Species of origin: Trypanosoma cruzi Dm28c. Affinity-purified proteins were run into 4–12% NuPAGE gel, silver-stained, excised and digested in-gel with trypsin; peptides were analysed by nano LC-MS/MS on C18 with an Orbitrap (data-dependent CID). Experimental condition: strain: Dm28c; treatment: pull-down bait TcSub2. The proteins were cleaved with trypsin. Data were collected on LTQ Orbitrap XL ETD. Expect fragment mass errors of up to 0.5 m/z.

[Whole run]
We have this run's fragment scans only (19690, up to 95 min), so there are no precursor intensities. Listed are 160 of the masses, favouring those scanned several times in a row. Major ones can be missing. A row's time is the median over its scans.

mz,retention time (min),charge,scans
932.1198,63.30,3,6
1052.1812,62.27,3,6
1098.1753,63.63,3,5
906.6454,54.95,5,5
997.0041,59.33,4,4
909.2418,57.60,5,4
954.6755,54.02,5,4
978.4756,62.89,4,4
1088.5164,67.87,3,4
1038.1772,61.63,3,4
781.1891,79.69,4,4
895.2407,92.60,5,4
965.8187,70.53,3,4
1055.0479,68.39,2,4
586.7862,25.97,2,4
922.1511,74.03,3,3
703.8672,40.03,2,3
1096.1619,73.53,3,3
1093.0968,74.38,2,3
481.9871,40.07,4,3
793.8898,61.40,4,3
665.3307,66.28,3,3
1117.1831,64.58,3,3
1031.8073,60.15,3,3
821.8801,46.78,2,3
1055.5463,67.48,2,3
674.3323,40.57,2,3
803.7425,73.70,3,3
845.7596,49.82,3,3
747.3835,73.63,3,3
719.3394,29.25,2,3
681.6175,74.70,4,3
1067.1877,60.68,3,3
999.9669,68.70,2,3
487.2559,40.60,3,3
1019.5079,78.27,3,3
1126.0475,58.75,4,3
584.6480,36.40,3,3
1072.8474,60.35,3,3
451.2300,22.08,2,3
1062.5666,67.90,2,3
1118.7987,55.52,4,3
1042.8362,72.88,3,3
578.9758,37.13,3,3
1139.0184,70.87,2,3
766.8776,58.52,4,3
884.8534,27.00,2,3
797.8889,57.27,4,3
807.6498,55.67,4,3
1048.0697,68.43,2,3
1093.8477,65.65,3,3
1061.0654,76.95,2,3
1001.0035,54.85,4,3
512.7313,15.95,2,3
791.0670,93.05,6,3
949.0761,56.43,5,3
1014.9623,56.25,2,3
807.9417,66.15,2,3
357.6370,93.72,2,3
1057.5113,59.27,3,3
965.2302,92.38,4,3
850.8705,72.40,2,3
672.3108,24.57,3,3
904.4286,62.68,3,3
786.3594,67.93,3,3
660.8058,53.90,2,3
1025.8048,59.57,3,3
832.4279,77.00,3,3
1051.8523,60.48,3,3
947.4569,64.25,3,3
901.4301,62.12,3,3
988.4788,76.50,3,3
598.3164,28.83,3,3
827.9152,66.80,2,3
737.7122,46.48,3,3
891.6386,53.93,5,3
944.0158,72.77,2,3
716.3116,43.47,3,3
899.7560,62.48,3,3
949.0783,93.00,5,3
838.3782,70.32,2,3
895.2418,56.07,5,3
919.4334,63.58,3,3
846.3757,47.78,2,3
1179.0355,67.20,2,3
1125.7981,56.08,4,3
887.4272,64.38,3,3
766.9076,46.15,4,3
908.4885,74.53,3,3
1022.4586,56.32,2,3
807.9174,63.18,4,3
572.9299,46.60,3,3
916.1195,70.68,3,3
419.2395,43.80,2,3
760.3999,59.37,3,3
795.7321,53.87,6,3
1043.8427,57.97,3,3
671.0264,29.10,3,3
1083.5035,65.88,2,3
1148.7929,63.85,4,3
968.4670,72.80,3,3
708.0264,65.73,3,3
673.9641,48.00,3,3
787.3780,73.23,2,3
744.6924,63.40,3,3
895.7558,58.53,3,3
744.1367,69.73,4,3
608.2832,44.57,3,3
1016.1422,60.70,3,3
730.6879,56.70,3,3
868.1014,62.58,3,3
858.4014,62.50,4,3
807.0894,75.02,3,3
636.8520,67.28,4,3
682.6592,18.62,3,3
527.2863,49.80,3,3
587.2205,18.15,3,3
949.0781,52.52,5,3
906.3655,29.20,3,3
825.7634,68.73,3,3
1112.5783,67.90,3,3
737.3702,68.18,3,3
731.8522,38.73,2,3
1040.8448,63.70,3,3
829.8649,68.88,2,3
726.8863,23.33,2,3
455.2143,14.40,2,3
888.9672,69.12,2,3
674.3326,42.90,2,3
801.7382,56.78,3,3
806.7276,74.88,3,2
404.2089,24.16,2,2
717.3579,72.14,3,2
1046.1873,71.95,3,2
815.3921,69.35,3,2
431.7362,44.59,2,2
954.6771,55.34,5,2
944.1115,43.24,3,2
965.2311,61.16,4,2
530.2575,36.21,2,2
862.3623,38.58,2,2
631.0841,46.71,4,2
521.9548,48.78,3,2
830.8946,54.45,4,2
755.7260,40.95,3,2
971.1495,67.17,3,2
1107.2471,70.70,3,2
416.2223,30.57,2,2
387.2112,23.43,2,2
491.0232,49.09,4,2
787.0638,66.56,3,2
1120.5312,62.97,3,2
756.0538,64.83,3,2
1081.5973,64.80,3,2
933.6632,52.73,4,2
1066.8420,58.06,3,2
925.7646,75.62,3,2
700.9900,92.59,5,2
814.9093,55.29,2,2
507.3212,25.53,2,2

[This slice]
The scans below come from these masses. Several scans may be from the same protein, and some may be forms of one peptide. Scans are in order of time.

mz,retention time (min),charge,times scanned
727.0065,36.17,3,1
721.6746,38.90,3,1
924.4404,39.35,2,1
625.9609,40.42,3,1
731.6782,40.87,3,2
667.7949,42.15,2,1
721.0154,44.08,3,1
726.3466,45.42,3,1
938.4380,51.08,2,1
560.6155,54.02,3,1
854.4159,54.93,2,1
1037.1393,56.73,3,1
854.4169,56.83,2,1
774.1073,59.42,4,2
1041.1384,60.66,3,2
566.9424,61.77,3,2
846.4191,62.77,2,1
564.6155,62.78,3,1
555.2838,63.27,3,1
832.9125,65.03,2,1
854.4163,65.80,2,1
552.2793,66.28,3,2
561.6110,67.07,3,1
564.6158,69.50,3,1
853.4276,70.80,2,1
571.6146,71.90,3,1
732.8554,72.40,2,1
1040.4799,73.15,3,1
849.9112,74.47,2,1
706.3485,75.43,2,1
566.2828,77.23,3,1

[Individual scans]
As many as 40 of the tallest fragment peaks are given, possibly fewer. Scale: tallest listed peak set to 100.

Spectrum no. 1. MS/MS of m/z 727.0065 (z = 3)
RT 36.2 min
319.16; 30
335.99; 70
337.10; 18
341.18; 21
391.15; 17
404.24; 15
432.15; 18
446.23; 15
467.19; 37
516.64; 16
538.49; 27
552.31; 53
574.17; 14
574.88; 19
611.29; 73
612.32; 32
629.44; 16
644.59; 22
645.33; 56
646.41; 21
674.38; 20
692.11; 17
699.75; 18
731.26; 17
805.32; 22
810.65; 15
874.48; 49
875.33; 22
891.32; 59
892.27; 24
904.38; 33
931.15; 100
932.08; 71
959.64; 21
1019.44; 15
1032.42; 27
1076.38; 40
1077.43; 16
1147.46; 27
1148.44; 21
Rank 1: M(+15.99)REIVC(+57.02)VQAGQC(+57.02)GNQIGS(+27.99)K
Estimated confidence: 90%
Peak identities:
931.15  b16(2+)
891.32  y8
645.33  b5
552.31  b9(2+)
874.48  b15(2+)
1076.38  y10
904.38  b7
319.16  y3
1147.46  y11
1032.42  b8
892.27  y8 iso1
805.32  b6
644.59  b11(2+)
646.41  b5 iso1
1148.44  y11 iso1
959.64  b17(2+)
674.38  y6
432.15  y4
731.26  y7
1077.43  y10 iso1
516.64  b8(2+)
629.44  y12-H2O(2+)
446.23  y8(2+)
810.65  b14(2+)
1019.44  y9
574.17  y11(2+)

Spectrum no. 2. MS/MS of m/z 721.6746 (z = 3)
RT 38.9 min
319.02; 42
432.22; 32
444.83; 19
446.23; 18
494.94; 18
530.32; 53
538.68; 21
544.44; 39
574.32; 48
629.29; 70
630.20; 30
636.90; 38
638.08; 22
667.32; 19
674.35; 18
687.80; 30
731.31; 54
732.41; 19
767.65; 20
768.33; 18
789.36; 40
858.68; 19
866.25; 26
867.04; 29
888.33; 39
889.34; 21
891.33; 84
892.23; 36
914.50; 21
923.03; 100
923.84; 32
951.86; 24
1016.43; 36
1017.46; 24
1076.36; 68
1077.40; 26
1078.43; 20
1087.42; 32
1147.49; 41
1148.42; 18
Against scan 1, this peptide measures about 16.00 Da lighter. Shared peaks include that scan's y4, y6, y7, y8, y8(2+), y10, y11 and y11(2+). Moved by the same mass, divided by the ion's charge: scan 1's b5 to 629.29, b6 to 789.36, b7 to 888.33, b9(2+) to 544.44, b11(2+) to 636.90.
Rank 1: MREIVC(+57.02)VQAGQC(+57.02)GNQIGS(+27.99)K
Estimated confidence: 90%
Peak identities:
923.03  b16(2+)
891.33  y8
629.29  b5
1076.36  y10
731.31  y7
574.32  y11(2+)
319.02  y3
1147.49  y11
789.36  b6
888.33  b7
544.44  b9(2+)
636.90  b11(2+)
1016.43  b8 or y18(2+)
892.23  y8 iso1
432.22  y4
1087.42  b9
630.20  b5 iso1
687.80  y13(2+)
866.25  b15(2+)
1077.40  y10 iso1
951.86  b17(2+)
889.34  b7 iso1
538.68  y10(2+)
767.65  y14(2+)
732.41  y7 iso1
444.83  b7(2+)
1148.42  y11 iso1
674.35  y6
446.23  y8(2+)

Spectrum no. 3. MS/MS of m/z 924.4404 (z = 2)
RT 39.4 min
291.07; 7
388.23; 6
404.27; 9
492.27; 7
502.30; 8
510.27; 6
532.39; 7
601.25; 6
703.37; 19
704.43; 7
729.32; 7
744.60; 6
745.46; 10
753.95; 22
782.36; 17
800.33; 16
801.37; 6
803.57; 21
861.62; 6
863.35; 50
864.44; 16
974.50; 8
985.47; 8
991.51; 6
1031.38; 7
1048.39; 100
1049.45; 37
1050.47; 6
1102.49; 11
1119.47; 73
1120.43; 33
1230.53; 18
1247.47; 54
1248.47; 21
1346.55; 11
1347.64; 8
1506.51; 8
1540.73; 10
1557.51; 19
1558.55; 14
Rank 1: EIVC(+57.02)VQAGQC(+57.02)GNQIGSK
Estimated confidence: 99%
Peak identities:
1048.39  y10
1119.47  y11
1247.47  y12
863.35  y8
1049.45  y10 iso1
1120.43  y11 iso1
753.95  y14(2+)
1248.47  y12 iso1
803.57  y15(2+)
703.37  y7
1230.53  y12-NH3
782.36  b7-H2O
800.33  b7
864.44  y8 iso1
1346.55  y13
1102.49  y11-NH3
1540.73  b14-NH3
404.27  y4
985.47  b9
502.30  b4
1506.51  y14
1347.64  y13 iso1
974.50  y9-NH3
704.43  y7 iso1
1031.38  y10-NH3
532.39  y5
291.07  y3
729.32  b6
601.25  b5
991.51  y9
801.37  b7 iso1

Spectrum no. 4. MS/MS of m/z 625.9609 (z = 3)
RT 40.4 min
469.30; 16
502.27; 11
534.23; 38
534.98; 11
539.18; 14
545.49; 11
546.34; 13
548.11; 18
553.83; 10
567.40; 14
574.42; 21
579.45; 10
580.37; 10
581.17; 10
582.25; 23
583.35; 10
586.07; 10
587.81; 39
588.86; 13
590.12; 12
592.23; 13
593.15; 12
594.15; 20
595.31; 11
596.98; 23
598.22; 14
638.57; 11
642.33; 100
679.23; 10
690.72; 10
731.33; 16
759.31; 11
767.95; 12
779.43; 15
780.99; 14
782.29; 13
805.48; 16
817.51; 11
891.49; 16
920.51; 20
Relative to scan 3, this peptide measures about 27.99 Da heavier. Recurring here: that scan's b4. Shifted by that mass, divided by the ion's charge: scan 3's y7 to 731.33, y8 to 891.49, y14(2+) to 767.95, y15(2+) to 817.51.
Rank 1: EIVC(+57.02)VQAGQC(+57.02)GNQIGS(+27.99)K
Estimated confidence: 85%
Peak identities:
574.42  y11(2+)
891.49  y8
731.33  y7
779.43  b14(2+)
767.95  y14(2+)
817.51  y15(2+)
502.27  b4
638.57  y12(2+)

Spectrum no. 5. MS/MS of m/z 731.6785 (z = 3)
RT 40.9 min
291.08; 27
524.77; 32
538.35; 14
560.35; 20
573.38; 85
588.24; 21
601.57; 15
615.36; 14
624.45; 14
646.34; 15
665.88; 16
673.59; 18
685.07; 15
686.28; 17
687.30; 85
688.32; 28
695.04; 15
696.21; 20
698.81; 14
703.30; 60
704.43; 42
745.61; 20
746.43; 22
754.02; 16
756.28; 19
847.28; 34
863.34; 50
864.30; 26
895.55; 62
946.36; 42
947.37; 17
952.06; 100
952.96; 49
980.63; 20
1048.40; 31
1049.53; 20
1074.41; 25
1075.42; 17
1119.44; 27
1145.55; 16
Relative to scan 3, the neutral mass is about 345.15 Da heavier. Recurring here: that scan's y3, y7, y8, y10, y11 and y14(2+). Moved by the same mass: scan 3's b4 to 847.28 (b6 here), b5 to 946.36 (b7 here), b6 to 1074.41 (b8 here), b7 to 1145.55 (b9 here).
Rank 1: (+42.01)-M(+15.99)REIVC(+57.02)VQAGQC(+57.02)GNQIGSK
Estimated confidence: 99%
Peak identities:
952.06  b16(2+)
573.38  b9(2+)
687.30  b5
895.55  b15(2+)
703.30  y7
863.34  y8
946.36  b7
847.28  b6
524.77  y10(2+)
1048.40  y10
688.32  b5 iso1
291.08  y3
1119.44  y11
864.30  y8 iso1
1074.41  b8
588.24  b4
980.63  b17(2+)
560.35  y11(2+)
1049.53  y10 iso1
673.59  y13(2+)
1075.42  b8 iso1
686.28  y7-NH3
947.37  b7 iso1
754.02  y14(2+)
665.88  b11(2+)
1145.55  b9
646.34  y6
601.57  b10(2+)
615.36  y12-H2O(2+)
624.45  y12(2+)

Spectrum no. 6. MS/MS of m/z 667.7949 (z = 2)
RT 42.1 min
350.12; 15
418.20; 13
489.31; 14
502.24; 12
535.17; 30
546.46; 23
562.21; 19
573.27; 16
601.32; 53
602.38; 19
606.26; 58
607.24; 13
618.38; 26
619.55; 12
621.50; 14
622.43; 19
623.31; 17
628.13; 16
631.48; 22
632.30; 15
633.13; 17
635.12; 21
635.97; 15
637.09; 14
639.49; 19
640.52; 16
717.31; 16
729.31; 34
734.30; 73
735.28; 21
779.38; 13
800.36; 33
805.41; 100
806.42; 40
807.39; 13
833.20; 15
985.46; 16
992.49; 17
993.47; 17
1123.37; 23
Relative to scan 3, this peptide measures about 513.29 Da lighter. The peaks in common include that scan's b4, b5, b6, b7 and b9. Moved by the same mass: that scan's y8 to 350.12 (y3 here), y10 to 535.17 (y5 here), y11 to 606.26 (y6 here), y12 to 734.30 (y7 here), y14 to 993.47 (y9 here).
Rank 1: EIVC(+57.02)VQAGQC(+57.02)GN
Estimated confidence: 99%
Peak identities:
734.30  y7
606.26  y6
601.32  b5
729.31  b6
800.36  b7
535.17  y5
735.28  y7 iso1
602.38  b5 iso1
993.47  y9
573.27  a5
717.31  y7-NH3
985.46  b9
350.12  y3
607.24  y6 iso1
502.24  b4

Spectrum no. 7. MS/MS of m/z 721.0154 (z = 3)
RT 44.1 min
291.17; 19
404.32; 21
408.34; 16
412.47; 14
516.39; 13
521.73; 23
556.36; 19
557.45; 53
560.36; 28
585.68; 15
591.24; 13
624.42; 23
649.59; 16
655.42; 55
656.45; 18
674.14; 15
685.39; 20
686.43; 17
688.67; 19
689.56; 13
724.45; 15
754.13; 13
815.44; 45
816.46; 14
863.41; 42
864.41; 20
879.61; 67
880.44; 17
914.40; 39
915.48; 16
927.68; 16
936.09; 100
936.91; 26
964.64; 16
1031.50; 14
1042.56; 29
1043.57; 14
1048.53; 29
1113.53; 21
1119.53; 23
Compared with scan 3, the neutral mass is about 313.16 Da heavier. The peaks in common include that scan's y3, y4, y8, y10, y11 and y14(2+). Moved by the same mass: scan 3's b5 to 914.40 (b7 here), b6 to 1042.56 (b8 here), b7 to 1113.53 (b9 here).
Rank 1: (+26.02)-MREIVC(+57.02)VQAGQC(+57.02)GNQIGSK
Estimated confidence: 85%
Peak identities:
936.09  b16(2+)
879.61  b15(2+)
655.42  b5
557.45  b9(2+)
815.44  b6 or b14(2+)
863.41  y8
914.40  b7
1048.53  y10
1042.56  b8
560.36  y11(2+)
1119.53  y11
521.73  b8(2+)
624.42  y12(2+)
1113.53  b9
404.32  y4
864.41  y8 iso1
685.39  y7-H2O
556.36  b4
291.17  y3
656.45  b5 iso1
964.64  b17(2+)
915.48  b7 iso1
408.34  b6(2+)
585.68  b10(2+)
674.14  y13(2+)
1043.57  b8 iso1
1031.50  y10-NH3
754.13  y14(2+)

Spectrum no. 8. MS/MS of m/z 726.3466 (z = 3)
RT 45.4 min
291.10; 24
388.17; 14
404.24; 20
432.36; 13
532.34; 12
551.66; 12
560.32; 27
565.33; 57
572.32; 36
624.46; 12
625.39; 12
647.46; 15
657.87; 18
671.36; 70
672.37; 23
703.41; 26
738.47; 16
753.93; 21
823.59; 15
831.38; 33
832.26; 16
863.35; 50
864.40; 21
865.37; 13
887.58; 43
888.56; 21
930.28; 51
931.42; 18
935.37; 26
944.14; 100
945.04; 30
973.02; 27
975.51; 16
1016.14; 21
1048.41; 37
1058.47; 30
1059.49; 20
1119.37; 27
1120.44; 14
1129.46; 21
Compared with scan 5, the neutral mass is about 16.00 Da lighter. Recurring here: scan 5's y3, y7, y8, y10, y11, y11(2+), y12(2+) and y14(2+). Moved by the same mass: scan 5's b4 to 572.32, b5 to 671.36, b6 to 831.38, b7 to 930.28, b8 to 1058.47.
Rank 1: (+42.01)-MREIVC(+57.02)VQAGQC(+57.02)GNQIGSK
Estimated confidence: 99%
Peak identities:
944.14  b16(2+)
671.36  b5
565.33  b9(2+)
930.28  b7
863.35  y8
887.58  b15(2+)
1048.41  y10
572.32  b4
831.38  b6
1058.47  b8
1119.37  y11
560.32  y11(2+)
703.41  y7
935.37  b16-NH3(2+) or b16-H2O(2+)
291.10  y3
672.37  b5 iso1
864.40  y8 iso1
1129.46  b9
753.93  y14(2+)
1016.14  b18(2+)
404.24  y4
1059.49  b8 iso1
931.42  b7 iso1
657.87  b11(2+)
832.26  b6 iso1
823.59  b14(2+)
1120.44  y11 iso1
432.36  y8(2+)
624.46  y12(2+)
532.34  y5

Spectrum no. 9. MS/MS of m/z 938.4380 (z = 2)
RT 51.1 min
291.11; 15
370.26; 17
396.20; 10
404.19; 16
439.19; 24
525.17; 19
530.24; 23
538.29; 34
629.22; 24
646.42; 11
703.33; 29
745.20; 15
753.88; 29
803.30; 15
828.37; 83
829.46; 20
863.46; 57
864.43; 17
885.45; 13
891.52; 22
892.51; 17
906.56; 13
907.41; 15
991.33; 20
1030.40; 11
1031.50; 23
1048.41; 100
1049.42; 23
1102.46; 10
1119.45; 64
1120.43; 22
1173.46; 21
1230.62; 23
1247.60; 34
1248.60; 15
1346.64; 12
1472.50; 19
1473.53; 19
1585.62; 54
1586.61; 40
Compared with scan 3, the neutral mass is about 28.00 Da heavier. Shared peaks include that scan's y8, y9, y10, y11, y12, y13, y14(2+) and y15(2+). Moved by the same mass: scan 3's b4 to 530.24, b5 to 629.22, b7 to 828.37.
Rank 1: (+27.99)-EIVC(+57.02)VQAGQC(+57.02)GNQIGSK
Estimated confidence: 90%
Peak identities:
1048.41  y10
828.37  b7
1119.45  y11
863.46  y8
1585.62  b14
1586.61  b14 iso1
1247.60  y12
703.33  y7
753.88  y14(2+)
629.22  b5
1031.50  y10-NH3
530.24  b4
1049.42  y10 iso1
1230.62  b11
1120.43  y11 iso1
1173.46  b10
829.46  b7 iso1
991.33  y9
525.17  y10(2+)
1473.53  b13 iso1
1472.50  b13
864.43  y8 iso1
370.26  b3
404.19  y4
291.11  y3
803.30  y15(2+)
1248.60  y12 iso1
885.45  b8
1346.64  y13
646.42  y6
1030.40  y10-H2O
1102.46  y11-NH3

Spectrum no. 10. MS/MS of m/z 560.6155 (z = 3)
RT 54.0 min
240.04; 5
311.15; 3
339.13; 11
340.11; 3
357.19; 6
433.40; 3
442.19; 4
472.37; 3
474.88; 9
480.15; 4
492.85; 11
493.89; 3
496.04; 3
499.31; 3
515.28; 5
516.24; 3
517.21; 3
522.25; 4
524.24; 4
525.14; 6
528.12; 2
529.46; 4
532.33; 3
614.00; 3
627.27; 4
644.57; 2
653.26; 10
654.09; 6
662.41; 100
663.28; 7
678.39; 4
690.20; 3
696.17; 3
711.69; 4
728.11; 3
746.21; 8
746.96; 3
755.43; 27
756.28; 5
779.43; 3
Rank 1: GLSVPELTQQM(+15.99)FDAK
Estimated confidence: 99%
Peak identities:
662.41  y11(2+)
755.43  y6 or y13(2+)
492.85  y8(2+)
339.13  b4-H2O
653.26  y11-H2O(2+)
746.21  y13-H2O(2+)
357.19  b4
442.19  y7(2+)
480.15  y4
627.27  y5
614.00  y10(2+)

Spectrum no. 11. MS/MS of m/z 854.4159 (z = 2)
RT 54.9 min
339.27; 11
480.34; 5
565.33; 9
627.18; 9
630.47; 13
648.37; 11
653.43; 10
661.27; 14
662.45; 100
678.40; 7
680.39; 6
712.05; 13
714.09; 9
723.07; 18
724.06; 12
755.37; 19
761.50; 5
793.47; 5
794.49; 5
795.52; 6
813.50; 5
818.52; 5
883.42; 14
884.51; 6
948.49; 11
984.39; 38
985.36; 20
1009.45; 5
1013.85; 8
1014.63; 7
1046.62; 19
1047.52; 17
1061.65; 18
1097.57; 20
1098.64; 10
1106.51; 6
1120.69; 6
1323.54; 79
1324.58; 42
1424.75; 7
Rank 1: (+27.99)-GLSVPELTQQM(+15.99)FDAK
Estimated confidence: 50%
Lower-ranked matches: GLS(+27.99)VPELTQQM(+15.99)FDAK - 40%
These differ only in where the modification sits.
Peak identities (top candidate):
662.45  y11(2+)
1323.54  y11
1324.58  y11 iso1
984.39  y8
985.36  y8 iso1
1097.57  y9
755.37  y6
883.42  y7
712.05  y12(2+)
653.43  y11-H2O(2+)
1098.64  y9 iso1
627.18  y5
884.51  y7 iso1
480.34  y4

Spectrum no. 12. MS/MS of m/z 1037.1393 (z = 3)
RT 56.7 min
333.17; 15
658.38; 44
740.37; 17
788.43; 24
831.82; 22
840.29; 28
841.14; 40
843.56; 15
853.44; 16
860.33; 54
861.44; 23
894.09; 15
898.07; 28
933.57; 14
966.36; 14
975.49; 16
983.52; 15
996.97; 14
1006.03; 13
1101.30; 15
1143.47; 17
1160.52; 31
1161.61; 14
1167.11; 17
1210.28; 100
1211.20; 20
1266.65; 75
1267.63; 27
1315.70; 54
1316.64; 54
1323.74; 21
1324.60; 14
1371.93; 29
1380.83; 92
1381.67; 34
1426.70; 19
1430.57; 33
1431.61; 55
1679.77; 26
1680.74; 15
Rank 1: FW(+15.99)EVISDEHGVDPTGTYQGDSDLQLER
Estimated confidence: 40%
Peak identities:
1210.28  y22(2+)
1380.83  y25(2+)
1266.65  y23(2+)
860.33  y7
1315.70  b11
658.38  y5
1430.57  b12
1160.52  y10
840.29  y15(2+)
898.07  y16(2+)
1679.77  y15
861.44  y7 iso1
831.82  y15-NH3(2+) or y15-H2O(2+)
1323.74  y11
1143.47  y10-NH3
975.49  y8
1680.74  y15 iso1
894.09  b16(2+)
843.56  b15(2+)
966.36  b17-H2O(2+)
1161.61  y10 iso1
1324.60  y11 iso1

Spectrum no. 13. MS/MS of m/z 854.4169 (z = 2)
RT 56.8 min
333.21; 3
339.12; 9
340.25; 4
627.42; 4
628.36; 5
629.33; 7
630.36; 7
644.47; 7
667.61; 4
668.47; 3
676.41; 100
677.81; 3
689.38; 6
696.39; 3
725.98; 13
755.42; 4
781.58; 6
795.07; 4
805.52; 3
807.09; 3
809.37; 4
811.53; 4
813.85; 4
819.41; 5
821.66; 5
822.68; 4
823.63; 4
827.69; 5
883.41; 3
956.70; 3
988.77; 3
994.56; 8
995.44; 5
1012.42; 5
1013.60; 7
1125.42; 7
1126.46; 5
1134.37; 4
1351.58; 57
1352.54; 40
Rank 1: GLSVPELT(+27.99)QQM(+15.99)FDAK
Estimated confidence: 90%
Peak identities:
676.41  y11(2+)
1351.58  y11
1352.54  y11 iso1
725.98  y12(2+)
339.12  b4-H2O
1125.42  y9
1012.42  y8
1126.46  y9 iso1
755.42  y6
627.42  y5
883.41  y7
696.39  b7
333.21  y3

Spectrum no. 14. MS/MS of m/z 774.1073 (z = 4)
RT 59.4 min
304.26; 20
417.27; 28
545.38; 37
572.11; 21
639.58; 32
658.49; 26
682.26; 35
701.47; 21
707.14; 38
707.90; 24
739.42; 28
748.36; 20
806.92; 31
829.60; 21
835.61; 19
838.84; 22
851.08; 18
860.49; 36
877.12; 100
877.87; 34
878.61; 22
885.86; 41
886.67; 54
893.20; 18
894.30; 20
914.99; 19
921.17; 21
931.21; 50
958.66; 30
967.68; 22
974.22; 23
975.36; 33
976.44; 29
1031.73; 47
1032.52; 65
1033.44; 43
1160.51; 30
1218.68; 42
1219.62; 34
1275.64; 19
Rank 1: FWEVISDEHGVDPTGTYQGDSDLQLER
Estimated confidence: 99%
Peak identities:
1032.52  y9
1031.73  b18(2+)
1033.44  y9 iso1
1218.68  b22(2+)
885.86  b16(2+)
545.38  y4
860.49  y7
975.36  y8
806.92  b14(2+)
1160.51  y10
417.27  y3
658.49  y5
967.68  b17(2+)
921.17  y25(3+)
304.26  y2
835.61  b15(2+)

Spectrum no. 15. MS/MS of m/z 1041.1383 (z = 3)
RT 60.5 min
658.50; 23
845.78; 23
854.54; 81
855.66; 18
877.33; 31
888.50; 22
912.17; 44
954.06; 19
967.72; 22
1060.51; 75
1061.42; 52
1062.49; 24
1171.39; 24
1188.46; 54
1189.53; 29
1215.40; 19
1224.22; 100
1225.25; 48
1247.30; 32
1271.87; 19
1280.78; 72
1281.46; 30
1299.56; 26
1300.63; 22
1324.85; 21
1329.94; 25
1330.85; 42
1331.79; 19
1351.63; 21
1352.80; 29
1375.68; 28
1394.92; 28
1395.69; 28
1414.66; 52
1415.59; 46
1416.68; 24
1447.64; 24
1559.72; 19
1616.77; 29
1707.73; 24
Compared with scan 14, this peptide measures about 27.99 Da heavier. Recurring here: scan 14's b17(2+) and y5. Shifted by that mass: that scan's y7 to 888.50, y9 to 1060.51, y10 to 1188.46.
Rank 1: FWEVISDEHGVDPTGTYQGDS(+27.99)DLQLER
Estimated confidence: 85%
Peak identities:
1224.22  y22(2+)
854.54  y15(2+)
1060.51  y9
1280.78  y23(2+)
1188.46  y10
1414.66  b12
1061.42  y9 iso1
1415.59  b12 iso1
912.17  y16(2+)
877.33  b7
1281.46  b11-H2O
1189.53  y10 iso1
1394.92  y25(2+)
1299.56  b11
1329.94  y24(2+)
1707.73  y15
1171.39  y10-NH3 or y21-H2O(2+)
658.50  y5
967.72  b17(2+)
1300.63  b11 iso1
888.50  y7
1351.63  y11

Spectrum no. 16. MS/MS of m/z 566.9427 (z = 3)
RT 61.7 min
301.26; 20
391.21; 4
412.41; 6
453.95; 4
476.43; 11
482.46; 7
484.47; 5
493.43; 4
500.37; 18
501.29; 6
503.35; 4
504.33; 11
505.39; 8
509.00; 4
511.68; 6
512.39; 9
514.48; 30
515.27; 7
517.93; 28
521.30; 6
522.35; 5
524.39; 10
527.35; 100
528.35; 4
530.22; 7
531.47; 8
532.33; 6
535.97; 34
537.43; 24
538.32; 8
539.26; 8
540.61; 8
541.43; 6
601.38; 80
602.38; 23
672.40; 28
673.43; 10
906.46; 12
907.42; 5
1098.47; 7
Rank 1: LHFFMM(+15.99)GFAPLTS(+27.99)R
Estimated confidence: 30%
Lower-ranked matches: LHFFM(+15.99)MGFAPLTS(+27.99)R - 5%
These differ only in where the modification sits.
Peak identities (top candidate):
527.35  b4-H2O
601.38  y5
514.48  b8(2+)
672.40  y6
602.38  y5 iso1
301.26  y5(2+)
504.33  y4
673.43  y6 iso1
512.39  y9(2+)
1098.47  b9
412.41  b6(2+)
528.35  b4-H2O iso1
391.21  y3
503.35  y9-H2O(2+)

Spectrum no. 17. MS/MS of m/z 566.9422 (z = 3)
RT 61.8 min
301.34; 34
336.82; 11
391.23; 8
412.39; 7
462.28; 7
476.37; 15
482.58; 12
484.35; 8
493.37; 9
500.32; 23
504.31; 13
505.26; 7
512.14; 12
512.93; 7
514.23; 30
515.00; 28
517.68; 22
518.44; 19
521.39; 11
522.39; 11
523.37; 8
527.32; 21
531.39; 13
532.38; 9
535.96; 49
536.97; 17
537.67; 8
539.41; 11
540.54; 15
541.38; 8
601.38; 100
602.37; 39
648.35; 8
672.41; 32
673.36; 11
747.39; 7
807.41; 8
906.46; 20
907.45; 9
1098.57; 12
Rank 1: LHFFMM(+15.99)GFAPLTS(+27.99)R
Estimated confidence: 20%
Lower-ranked matches: LHFFMM(+15.99)GFAPLT(+27.99)SR - 15%
These differ only in where the modification sits.
Peak identities (top candidate):
601.38  y5
602.37  y5 iso1
301.34  y5(2+)
672.41  y6
514.23  b8(2+)
527.32  b4-H2O
504.31  y4
512.14  y9(2+)
1098.57  b9
673.36  y6 iso1
336.82  y6(2+)
391.23  y3
648.35  a5
412.39  b6(2+)

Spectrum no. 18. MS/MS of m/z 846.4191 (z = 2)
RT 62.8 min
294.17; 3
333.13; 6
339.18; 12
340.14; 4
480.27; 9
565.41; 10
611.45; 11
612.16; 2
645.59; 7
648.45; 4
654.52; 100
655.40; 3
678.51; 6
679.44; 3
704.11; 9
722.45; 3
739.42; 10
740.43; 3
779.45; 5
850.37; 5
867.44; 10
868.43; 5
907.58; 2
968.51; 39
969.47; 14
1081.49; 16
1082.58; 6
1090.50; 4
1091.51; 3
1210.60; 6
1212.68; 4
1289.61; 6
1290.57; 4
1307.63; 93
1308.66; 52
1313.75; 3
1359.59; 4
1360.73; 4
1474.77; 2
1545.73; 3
Compared with scan 13, this peptide measures about 16.00 Da lighter. Shared peaks include scan 13's y3. Shifted by that mass: that scan's y6 to 739.42, y7 to 867.44.
Rank 1: (+27.99)-GLSVPELTQQMFDAK
Estimated confidence: 55%
Lower-ranked matches: GLS(+27.99)VPELTQQMFDAK - 30%
These differ only in where the modification sits.
Peak identities (top candidate):
654.52  y11(2+)
1307.63  y11
1308.66  y11 iso1
968.51  y8
1081.49  y9 or b10
969.47  y8 iso1
611.45  y5 or b6
739.42  y6
867.44  y7
704.11  y12(2+)
480.27  y4
333.13  y3
1210.60  y10
1289.61  y11-H2O
868.43  y7 iso1
850.37  y7-NH3
1212.68  b11
1359.59  b12
722.45  y6-NH3
1545.73  b14
740.43  y6 iso1
1474.77  b13

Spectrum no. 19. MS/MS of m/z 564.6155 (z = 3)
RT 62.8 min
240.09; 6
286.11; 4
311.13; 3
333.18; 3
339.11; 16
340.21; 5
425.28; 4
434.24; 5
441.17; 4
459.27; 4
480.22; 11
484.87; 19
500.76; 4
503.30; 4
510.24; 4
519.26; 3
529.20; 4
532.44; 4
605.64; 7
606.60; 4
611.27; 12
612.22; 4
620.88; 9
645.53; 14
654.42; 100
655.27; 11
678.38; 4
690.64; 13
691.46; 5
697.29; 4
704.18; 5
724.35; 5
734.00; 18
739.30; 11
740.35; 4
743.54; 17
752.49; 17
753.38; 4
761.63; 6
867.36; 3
Compared with scan 13, this peptide measures about 15.99 Da lighter. Recurring here: scan 13's y3. Moved by the same mass: scan 13's y6 to 739.30, y7 to 867.36.
Rank 1: GLS(+27.99)VPELTQQMFDAK
Estimated confidence: 50%
Lower-ranked matches: (+27.99)-GLSVPELTQQMFDAK - 40%
These differ only in where the modification sits.
Peak identities (top candidate):
654.42  y11(2+)
484.87  y8(2+)
752.49  y13-H2O(2+)
645.53  y11-H2O(2+)
611.27  y5 or b6
739.30  y6
480.22  y4
724.35  b7
434.24  y7(2+)
740.35  y6 iso1
286.11  b3
867.36  y7
333.18  y3

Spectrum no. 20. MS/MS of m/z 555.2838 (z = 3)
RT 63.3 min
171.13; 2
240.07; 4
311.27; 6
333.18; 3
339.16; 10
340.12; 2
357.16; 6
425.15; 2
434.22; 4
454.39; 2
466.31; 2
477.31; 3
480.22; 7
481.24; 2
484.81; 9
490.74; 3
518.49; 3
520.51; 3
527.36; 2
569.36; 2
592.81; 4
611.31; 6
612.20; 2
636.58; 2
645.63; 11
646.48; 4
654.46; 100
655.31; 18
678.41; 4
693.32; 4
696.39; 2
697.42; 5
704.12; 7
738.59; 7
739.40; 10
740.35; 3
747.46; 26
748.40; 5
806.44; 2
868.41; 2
Relative to scan 10, this peptide measures about 16.00 Da lighter. Shared peaks include scan 10's b4 and y4. Shifted by that mass, divided by the ion's charge: that scan's y5 to 611.31, y7(2+) to 434.22, y8(2+) to 484.81, y11(2+) to 654.46.
Rank 1: GLSVPELTQQMFDAK
Estimated confidence: 99%
Peak identities:
654.46  y11(2+)
747.46  y13(2+)
645.63  y11-H2O(2+) or y11-NH3(2+)
339.16  b4-H2O
739.40  y6
484.81  y8(2+)
480.22  y4
611.31  y5
357.16  b4
592.81  b11(2+)
678.41  b7-H2O
434.22  y7(2+)
740.35  y6 iso1
333.18  y3
481.24  y4 iso1
696.39  b7
171.13  b2
527.36  b10(2+)
612.20  y5 iso1

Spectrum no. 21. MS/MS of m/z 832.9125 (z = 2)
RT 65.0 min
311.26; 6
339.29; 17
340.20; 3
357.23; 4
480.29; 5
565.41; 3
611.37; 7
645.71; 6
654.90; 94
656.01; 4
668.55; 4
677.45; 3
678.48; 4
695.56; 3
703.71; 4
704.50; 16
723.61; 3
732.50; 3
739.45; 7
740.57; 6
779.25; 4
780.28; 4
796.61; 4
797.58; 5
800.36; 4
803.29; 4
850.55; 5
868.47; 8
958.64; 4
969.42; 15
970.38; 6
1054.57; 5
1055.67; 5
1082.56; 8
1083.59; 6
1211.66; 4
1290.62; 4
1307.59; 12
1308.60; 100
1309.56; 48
Rank 1: GLSVPELTQQ(+0.98)MFDAK
Estimated confidence: 50%
Lower-ranked matches: GLSVPELTQ(+0.98)QMFDAK - 50%
These differ only in where the modification sits.
Peak identities (top candidate):
1308.60  y11
654.90  y11(2+)
1309.56  y11 iso1
339.29  b4-H2O
704.50  y12(2+)
969.42  y8
1082.56  y9
868.47  y7
611.37  y5
1083.59  y9 iso1
970.38  y8 iso1
1054.57  b10
480.29  y4
797.58  b8
850.55  y7-H2O
1211.66  y10
678.48  b7-H2O
668.55  a7
357.23  b4
1290.62  y11-H2O
565.41  b6-H2O

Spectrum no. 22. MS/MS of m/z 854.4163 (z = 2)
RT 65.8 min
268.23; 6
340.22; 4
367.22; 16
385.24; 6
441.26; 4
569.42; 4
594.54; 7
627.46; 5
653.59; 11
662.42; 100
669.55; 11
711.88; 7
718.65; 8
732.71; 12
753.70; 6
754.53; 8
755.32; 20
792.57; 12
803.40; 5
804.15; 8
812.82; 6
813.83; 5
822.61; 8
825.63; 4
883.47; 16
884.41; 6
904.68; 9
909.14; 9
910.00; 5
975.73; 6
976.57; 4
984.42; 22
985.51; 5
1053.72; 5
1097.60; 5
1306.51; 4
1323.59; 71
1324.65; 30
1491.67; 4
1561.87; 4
Same precursor as scan 13, but 9 min later. A modification may sit on another residue here, which would move the fragments between the two sites. Recurring here: scan 13's y5, y6 and y7.
Rank 1: (+27.99)-GLSVPELTQQM(+15.99)FDAK
Estimated confidence: 55%
Lower-ranked matches: GLS(+27.99)VPELTQQM(+15.99)FDAK - 30%
These differ only in where the modification sits.
Peak identities (top candidate):
662.42  y11(2+)
1323.59  y11
1324.65  y11 iso1
984.42  y8
755.32  y6
367.22  b4-H2O
883.47  y7
653.59  y11-H2O(2+)
711.88  y12(2+)
268.23  b3-H2O
884.41  y7 iso1
385.24  b4
1097.60  y9
627.46  y5
985.51  y8 iso1
1561.87  b14
1306.51  y11-NH3
1491.67  y13-H2O

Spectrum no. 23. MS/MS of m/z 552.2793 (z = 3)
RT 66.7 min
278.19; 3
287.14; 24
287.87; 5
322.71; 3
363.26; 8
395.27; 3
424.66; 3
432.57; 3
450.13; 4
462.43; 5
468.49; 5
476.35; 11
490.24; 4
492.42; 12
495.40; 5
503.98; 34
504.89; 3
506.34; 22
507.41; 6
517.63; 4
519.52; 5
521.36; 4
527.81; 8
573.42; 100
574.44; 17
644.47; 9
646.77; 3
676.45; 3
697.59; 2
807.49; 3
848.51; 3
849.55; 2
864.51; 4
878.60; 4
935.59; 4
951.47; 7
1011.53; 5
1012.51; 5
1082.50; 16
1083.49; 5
Rank 1: LHFFMMGFAPLTSR
Estimated confidence: 99%
Peak identities:
573.42  y5
287.14  y5(2+)
506.34  b8(2+)
574.44  y5 iso1
1082.50  b9
476.35  y4
644.47  y6
363.26  y3
1011.53  b8
1083.49  b9 iso1
864.51  b7
490.24  y9(2+)
322.71  y6(2+)
807.49  b6
676.45  b5
848.51  y8
697.59  b12(2+)

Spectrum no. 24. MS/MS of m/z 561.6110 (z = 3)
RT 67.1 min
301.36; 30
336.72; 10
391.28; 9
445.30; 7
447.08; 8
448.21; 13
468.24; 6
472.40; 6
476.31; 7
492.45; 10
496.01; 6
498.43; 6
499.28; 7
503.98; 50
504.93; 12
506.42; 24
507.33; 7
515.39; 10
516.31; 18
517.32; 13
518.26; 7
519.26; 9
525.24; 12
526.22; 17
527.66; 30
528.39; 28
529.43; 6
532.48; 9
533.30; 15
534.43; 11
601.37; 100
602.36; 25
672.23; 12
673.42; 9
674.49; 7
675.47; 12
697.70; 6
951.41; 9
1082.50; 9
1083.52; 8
Rank 1: LHFFMMGFAPLTS(+27.99)R
Estimated confidence: 25%
Lower-ranked matches: LHFFMMGFAPLT(+27.99)SR - 10%
These differ only in where the modification sits.
Peak identities (top candidate):
601.37  y5
503.98  y9(2+) or y4
301.36  y5(2+)
602.36  y5 iso1
506.42  b8(2+)
672.23  y6
336.72  y6(2+)
391.28  y3
1082.50  b9
697.70  b12(2+)

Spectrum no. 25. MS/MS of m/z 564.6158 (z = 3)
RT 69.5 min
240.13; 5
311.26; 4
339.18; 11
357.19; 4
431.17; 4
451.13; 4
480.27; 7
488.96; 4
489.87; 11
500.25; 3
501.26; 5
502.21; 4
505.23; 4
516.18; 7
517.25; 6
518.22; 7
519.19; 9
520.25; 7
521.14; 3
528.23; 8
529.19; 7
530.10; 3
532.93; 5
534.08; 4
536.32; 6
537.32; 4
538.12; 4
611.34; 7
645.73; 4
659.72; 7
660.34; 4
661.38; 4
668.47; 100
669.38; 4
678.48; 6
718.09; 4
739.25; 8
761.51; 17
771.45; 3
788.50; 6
Rank 1: GLSVPELT(+27.99)QQMFDAK
Estimated confidence: 40%
Peak identities:
668.47  y11(2+)
761.51  y13(2+)
489.87  y8-H2O(2+)
339.18  b4-H2O
739.25  y6
611.34  y5
480.27  y4
240.13  b3-H2O
718.09  y12(2+)
357.19  b4

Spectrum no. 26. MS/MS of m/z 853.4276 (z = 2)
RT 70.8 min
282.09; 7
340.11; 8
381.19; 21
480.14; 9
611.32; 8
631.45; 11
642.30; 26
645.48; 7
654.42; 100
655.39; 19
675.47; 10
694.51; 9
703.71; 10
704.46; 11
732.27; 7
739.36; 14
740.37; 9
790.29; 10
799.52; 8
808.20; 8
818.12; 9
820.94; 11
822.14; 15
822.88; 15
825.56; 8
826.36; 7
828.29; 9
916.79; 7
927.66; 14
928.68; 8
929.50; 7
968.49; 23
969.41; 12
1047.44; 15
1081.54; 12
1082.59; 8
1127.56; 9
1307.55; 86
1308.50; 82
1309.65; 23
Compared with scan 20, the neutral mass is about 42.01 Da heavier. Shared peaks include scan 20's y4, y5, y6 and y11(2+).
Rank 1: (+42.01)-GLSVPELTQQMFDAK
Estimated confidence: 80%
Peak identities:
654.42  y11(2+)
1307.55  y11
1308.50  y11 iso1
968.49  y8
381.19  b4-H2O
739.36  y6
969.41  y8 iso1
1081.54  y9
480.14  y4
611.32  y5
1082.59  y9 iso1
645.48  y11-H2O(2+)
282.09  b3-H2O

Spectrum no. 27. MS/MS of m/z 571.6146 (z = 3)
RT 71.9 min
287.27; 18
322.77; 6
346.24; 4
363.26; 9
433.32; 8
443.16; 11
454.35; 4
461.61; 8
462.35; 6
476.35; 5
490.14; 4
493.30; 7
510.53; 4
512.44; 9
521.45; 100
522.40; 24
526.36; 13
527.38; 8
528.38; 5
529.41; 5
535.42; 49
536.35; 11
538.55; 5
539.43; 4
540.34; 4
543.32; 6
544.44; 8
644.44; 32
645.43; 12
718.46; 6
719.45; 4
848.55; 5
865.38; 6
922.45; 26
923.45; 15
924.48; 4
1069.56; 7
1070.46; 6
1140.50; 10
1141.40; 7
Rank 1: (+42.01)-LHFFM(+15.99)MGFAPLTSR
Estimated confidence: 45%
Lower-ranked matches: (+42.01)-LHFFMM(+15.99)GFAPLTSR - 40%
These differ only in where the modification sits.
Peak identities (top candidate):
535.42  b8(2+)
644.44  y6
922.45  b7
287.27  y5(2+)
923.45  b7 iso1
526.36  b8-H2O(2+)
645.43  y6 iso1
1140.50  b9
363.26  y3
433.32  b6(2+)
1069.56  b8
1141.40  b9 iso1
322.77  y6(2+)
1070.46  b8 iso1
865.38  b6
476.35  y4
848.55  y8
346.24  y3-NH3

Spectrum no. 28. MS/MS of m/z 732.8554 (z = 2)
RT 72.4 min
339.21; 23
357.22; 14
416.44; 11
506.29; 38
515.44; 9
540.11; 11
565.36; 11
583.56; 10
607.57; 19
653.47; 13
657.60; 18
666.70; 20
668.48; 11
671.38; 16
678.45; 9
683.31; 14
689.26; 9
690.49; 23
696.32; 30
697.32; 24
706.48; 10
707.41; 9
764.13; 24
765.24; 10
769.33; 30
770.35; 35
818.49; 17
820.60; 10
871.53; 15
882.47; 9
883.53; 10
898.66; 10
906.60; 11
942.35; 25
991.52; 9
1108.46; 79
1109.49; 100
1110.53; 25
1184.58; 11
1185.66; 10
Compared with scan 20, the neutral mass is about 199.13 Da lighter. The peaks in common include that scan's b4 and b7. Shifted by that mass: that scan's y6 to 540.11 (y4 here).
Rank 1: GLSVPELTQQMFD
Estimated confidence: 99%
Peak identities:
1108.46  y9
769.33  y6
696.32  b7
339.21  b4-H2O
357.22  b4
540.11  y4
1184.58  b11
565.36  b6-H2O
1185.66  b11 iso1
882.47  y7
678.45  b7-H2O

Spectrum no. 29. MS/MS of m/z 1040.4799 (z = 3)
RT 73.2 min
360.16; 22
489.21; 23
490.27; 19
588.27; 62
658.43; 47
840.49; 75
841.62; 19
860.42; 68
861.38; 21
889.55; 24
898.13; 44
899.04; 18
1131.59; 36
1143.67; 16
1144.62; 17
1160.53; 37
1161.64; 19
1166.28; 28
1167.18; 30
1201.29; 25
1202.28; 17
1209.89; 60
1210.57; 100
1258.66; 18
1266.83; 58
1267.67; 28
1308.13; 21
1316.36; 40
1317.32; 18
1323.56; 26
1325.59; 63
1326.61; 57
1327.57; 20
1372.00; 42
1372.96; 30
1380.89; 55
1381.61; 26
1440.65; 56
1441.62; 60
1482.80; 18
Rank 1: (+26.02)-FWEVISDEHGVDPTGTYQGDSDLQLER
Estimated confidence: 35%
Peak identities:
840.49  y15(2+)
860.42  y7
1325.59  b11
588.27  b4
1209.89  y22(2+)
1441.62  b12 iso1
1266.83  y23(2+)
1326.61  b11 iso1
1440.65  b12
1380.89  y25(2+)
658.43  y5
898.13  y16(2+)
1316.36  y24(2+)
1160.53  y10
1166.28  y21(2+)
1323.56  y11
489.21  b3
360.16  b2
861.38  y7 iso1
1161.64  y10 iso1

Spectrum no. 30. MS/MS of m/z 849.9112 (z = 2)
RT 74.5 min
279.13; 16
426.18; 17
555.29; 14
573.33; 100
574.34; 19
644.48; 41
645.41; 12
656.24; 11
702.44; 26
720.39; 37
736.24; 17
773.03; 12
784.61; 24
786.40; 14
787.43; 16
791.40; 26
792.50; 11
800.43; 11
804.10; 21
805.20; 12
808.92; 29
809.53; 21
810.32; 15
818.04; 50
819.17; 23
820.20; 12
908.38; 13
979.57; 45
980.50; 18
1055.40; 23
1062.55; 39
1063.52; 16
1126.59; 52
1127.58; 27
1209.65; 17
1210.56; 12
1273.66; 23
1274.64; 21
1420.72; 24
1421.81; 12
Relative to scan 23, the neutral mass is about 43.99 Da heavier. Shared peaks include scan 23's y6. Shifted by that mass: scan 23's b5 to 720.39, b7 to 908.38, b8 to 1055.40.
Rank 1: (+27.99)-LHFFM(+15.99)MGFAPLTSR
Estimated confidence: 85%
Peak identities:
573.33  y5 or b4
1126.59  y10
979.57  y9
644.48  y6
720.39  b5
1127.58  y10 iso1
702.44  b5-H2O
791.40  y7
1420.72  y12
1055.40  b8
1273.66  y11
1274.64  y11 iso1
980.50  y9 iso1
426.18  b3
279.13  b2
555.29  b4-H2O
908.38  b7
1421.81  y12 iso1
645.41  y6 iso1
792.50  y7 iso1

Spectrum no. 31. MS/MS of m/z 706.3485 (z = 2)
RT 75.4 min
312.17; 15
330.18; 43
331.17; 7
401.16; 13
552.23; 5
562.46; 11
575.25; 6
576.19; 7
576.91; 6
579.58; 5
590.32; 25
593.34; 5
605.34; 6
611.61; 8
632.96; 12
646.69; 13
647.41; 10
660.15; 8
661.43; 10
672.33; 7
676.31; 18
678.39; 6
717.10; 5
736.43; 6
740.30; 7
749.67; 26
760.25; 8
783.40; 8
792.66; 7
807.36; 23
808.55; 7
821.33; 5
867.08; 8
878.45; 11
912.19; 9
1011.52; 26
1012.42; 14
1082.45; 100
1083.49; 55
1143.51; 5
Against scan 23, this peptide measures about 243.13 Da lighter. Recurring here: scan 23's b5, b6, b8 and b9. Moved by the same mass: that scan's y5 to 330.18 (y3 here), y6 to 401.16 (y4 here), y8 to 605.34 (y6 here).
Rank 1: LHFFMMGFAPLT
Estimated confidence: 99%
Peak identities:
1082.45  b9
1083.49  b9 iso1
330.18  y3
1011.52  b8
590.32  b10(2+)
807.36  b6
676.31  b5
312.17  y3-H2O
1012.42  b8 iso1
401.16  y4
808.55  b6 iso1
736.43  y7
605.34  y6
1143.51  y10-H2O

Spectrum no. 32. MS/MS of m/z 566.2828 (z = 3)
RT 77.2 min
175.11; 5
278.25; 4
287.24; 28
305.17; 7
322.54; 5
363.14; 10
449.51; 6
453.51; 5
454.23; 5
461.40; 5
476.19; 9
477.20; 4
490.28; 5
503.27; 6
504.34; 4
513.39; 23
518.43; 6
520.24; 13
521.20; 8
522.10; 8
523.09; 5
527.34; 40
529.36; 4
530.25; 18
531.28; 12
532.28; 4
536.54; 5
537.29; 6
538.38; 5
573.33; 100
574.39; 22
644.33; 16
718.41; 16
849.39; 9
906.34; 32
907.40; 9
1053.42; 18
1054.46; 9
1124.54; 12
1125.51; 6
Against scan 23, the neutral mass is about 42.01 Da heavier. The peaks in common include scan 23's y3, y4, y5, y5(2+), y6 and y9(2+). Shifted by that mass, divided by the ion's charge: that scan's b6 to 849.39, b7 to 906.34, b8 to 1053.42, b8(2+) to 527.34, b9 to 1124.54.
Rank 1: (+26.02)-LHFFM(+15.99)MGFAPLTSR
Estimated confidence: 70%
Lower-ranked matches: (+26.02)-LHFFMM(+15.99)GFAPLTSR - 10%
These differ only in where the modification sits.
Peak identities (top candidate):
573.33  y5
527.34  b8(2+)
906.34  b7
287.24  y5(2+)
574.39  y5 iso1
1053.42  b8
644.33  y6
718.41  b12(2+) or b5
520.24  y13(3+)
1124.54  b9
363.14  y3
476.19  y4
849.39  b6
907.40  b7 iso1
1054.46  b8 iso1
1125.51  b9 iso1
518.43  b8-H2O(2+)
175.11  y1
490.28  y9(2+)

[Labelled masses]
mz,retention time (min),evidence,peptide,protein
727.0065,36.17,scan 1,M(+15.99)REIVC(+57.02)VQAGQC(+57.02)GNQIGS(+27.99)K,Tubulin beta chain (P08562)
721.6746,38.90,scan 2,MREIVC(+57.02)VQAGQC(+57.02)GNQIGS(+27.99)K,Tubulin beta chain (P08562)
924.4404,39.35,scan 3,EIVC(+57.02)VQAGQC(+57.02)GNQIGSK,Tubulin beta chain (P08562)
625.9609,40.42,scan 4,EIVC(+57.02)VQAGQC(+57.02)GNQIGS(+27.99)K,Tubulin beta chain (P08562)
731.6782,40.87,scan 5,(+42.01)-M(+15.99)REIVC(+57.02)VQAGQC(+57.02)GNQIGSK,Tubulin beta chain (P08562)
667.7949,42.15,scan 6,EIVC(+57.02)VQAGQC(+57.02)GN,Tubulin beta chain (P08562)
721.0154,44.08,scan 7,(+26.02)-MREIVC(+57.02)VQAGQC(+57.02)GNQIGSK,Tubulin beta chain (P08562)
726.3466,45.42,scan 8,(+42.01)-MREIVC(+57.02)VQAGQC(+57.02)GNQIGSK,Tubulin beta chain (P08562)
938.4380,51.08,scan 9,(+27.99)-EIVC(+57.02)VQAGQC(+57.02)GNQIGSK,Tubulin beta chain (P08562)
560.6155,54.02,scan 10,GLSVPELTQQM(+15.99)FDAK,a variant or close relative of Tubulin beta chain (P08562)
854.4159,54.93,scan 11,(+27.99)-GLSVPELTQQM(+15.99)FDAK (site uncertain),a variant or close relative of Tubulin beta chain (P08562)
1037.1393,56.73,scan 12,FW(+15.99)EVISDEHGVDPTGTYQGDSDLQLER (only a guess),"Tubulin beta chain (P08562), if the peptide is right"
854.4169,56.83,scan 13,GLSVPELT(+27.99)QQM(+15.99)FDAK,a variant or close relative of Tubulin beta chain (P08562)
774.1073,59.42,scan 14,FWEVISDEHGVDPTGTYQGDSDLQLER,Tubulin beta chain (P08562)
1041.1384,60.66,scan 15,FWEVISDEHGVDPTGTYQGDS(+27.99)DLQLER,Tubulin beta chain (P08562)
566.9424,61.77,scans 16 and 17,LHFFMM(+15.99)GFAPLTS(+27.99)R (only a guess),"a variant or close relative of Tubulin beta chain (P08562), if the peptide is right"
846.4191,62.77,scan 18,(+27.99)-GLSVPELTQQMFDAK (site uncertain),a variant or close relative of Tubulin beta chain (P08562)
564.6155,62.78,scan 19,GLS(+27.99)VPELTQQMFDAK (site uncertain),a variant or close relative of Tubulin beta chain (P08562)
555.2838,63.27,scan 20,GLSVPELTQQMFDAK,a variant or close relative of Tubulin beta chain (P08562)
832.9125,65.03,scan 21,GLSVPELTQQ(+0.98)MFDAK (site uncertain),a variant or close relative of Tubulin beta chain (P08562)
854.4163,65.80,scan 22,(+27.99)-GLSVPELTQQM(+15.99)FDAK (site uncertain),a variant or close relative of Tubulin beta chain (P08562)
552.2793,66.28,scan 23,LHFFMMGFAPLTSR,a variant or close relative of Tubulin beta chain (P08562)
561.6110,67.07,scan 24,LHFFMMGFAPLTS(+27.99)R (only a guess),"a variant or close relative of Tubulin beta chain (P08562), if the peptide is right"
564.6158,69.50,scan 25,GLSVPELT(+27.99)QQMFDAK (only a guess),"a variant or close relative of Tubulin beta chain (P08562), if the peptide is right"
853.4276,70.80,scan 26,(+42.01)-GLSVPELTQQMFDAK (uncertain),"a variant or close relative of Tubulin beta chain (P08562), if the peptide is right"
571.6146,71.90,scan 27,(+42.01)-LHFFM(+15.99)MGFAPLTSR (site uncertain),a variant or close relative of Tubulin beta chain (P08562)
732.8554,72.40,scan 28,GLSVPELTQQMFD,a variant or close relative of Tubulin beta chain (P08562)
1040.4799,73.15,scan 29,(+26.02)-FWEVISDEHGVDPTGTYQGDSDLQLER (only a guess),"Tubulin beta chain (P08562), if the peptide is right"
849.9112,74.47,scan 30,(+27.99)-LHFFM(+15.99)MGFAPLTSR,a variant or close relative of Tubulin beta chain (P08562)
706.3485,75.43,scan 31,LHFFMMGFAPLT,a variant or close relative of Tubulin beta chain (P08562)
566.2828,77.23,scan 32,(+26.02)-LHFFM(+15.99)MGFAPLTSR (uncertain),"a variant or close relative of Tubulin beta chain (P08562), if the peptide is right"

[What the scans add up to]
- Scans 1, 2, 3, 4, 5, 6, 7, 8, 9, 10, 11, 13, 14, 15, 18, 19, 20, 21, 22, 23, 27, 28, 30 and 31: 8 peptides of Tubulin beta chain (P08562) or of its close relatives. Scans 12, 16, 17, 24, 25, 26, 29 and 32 may belong here too.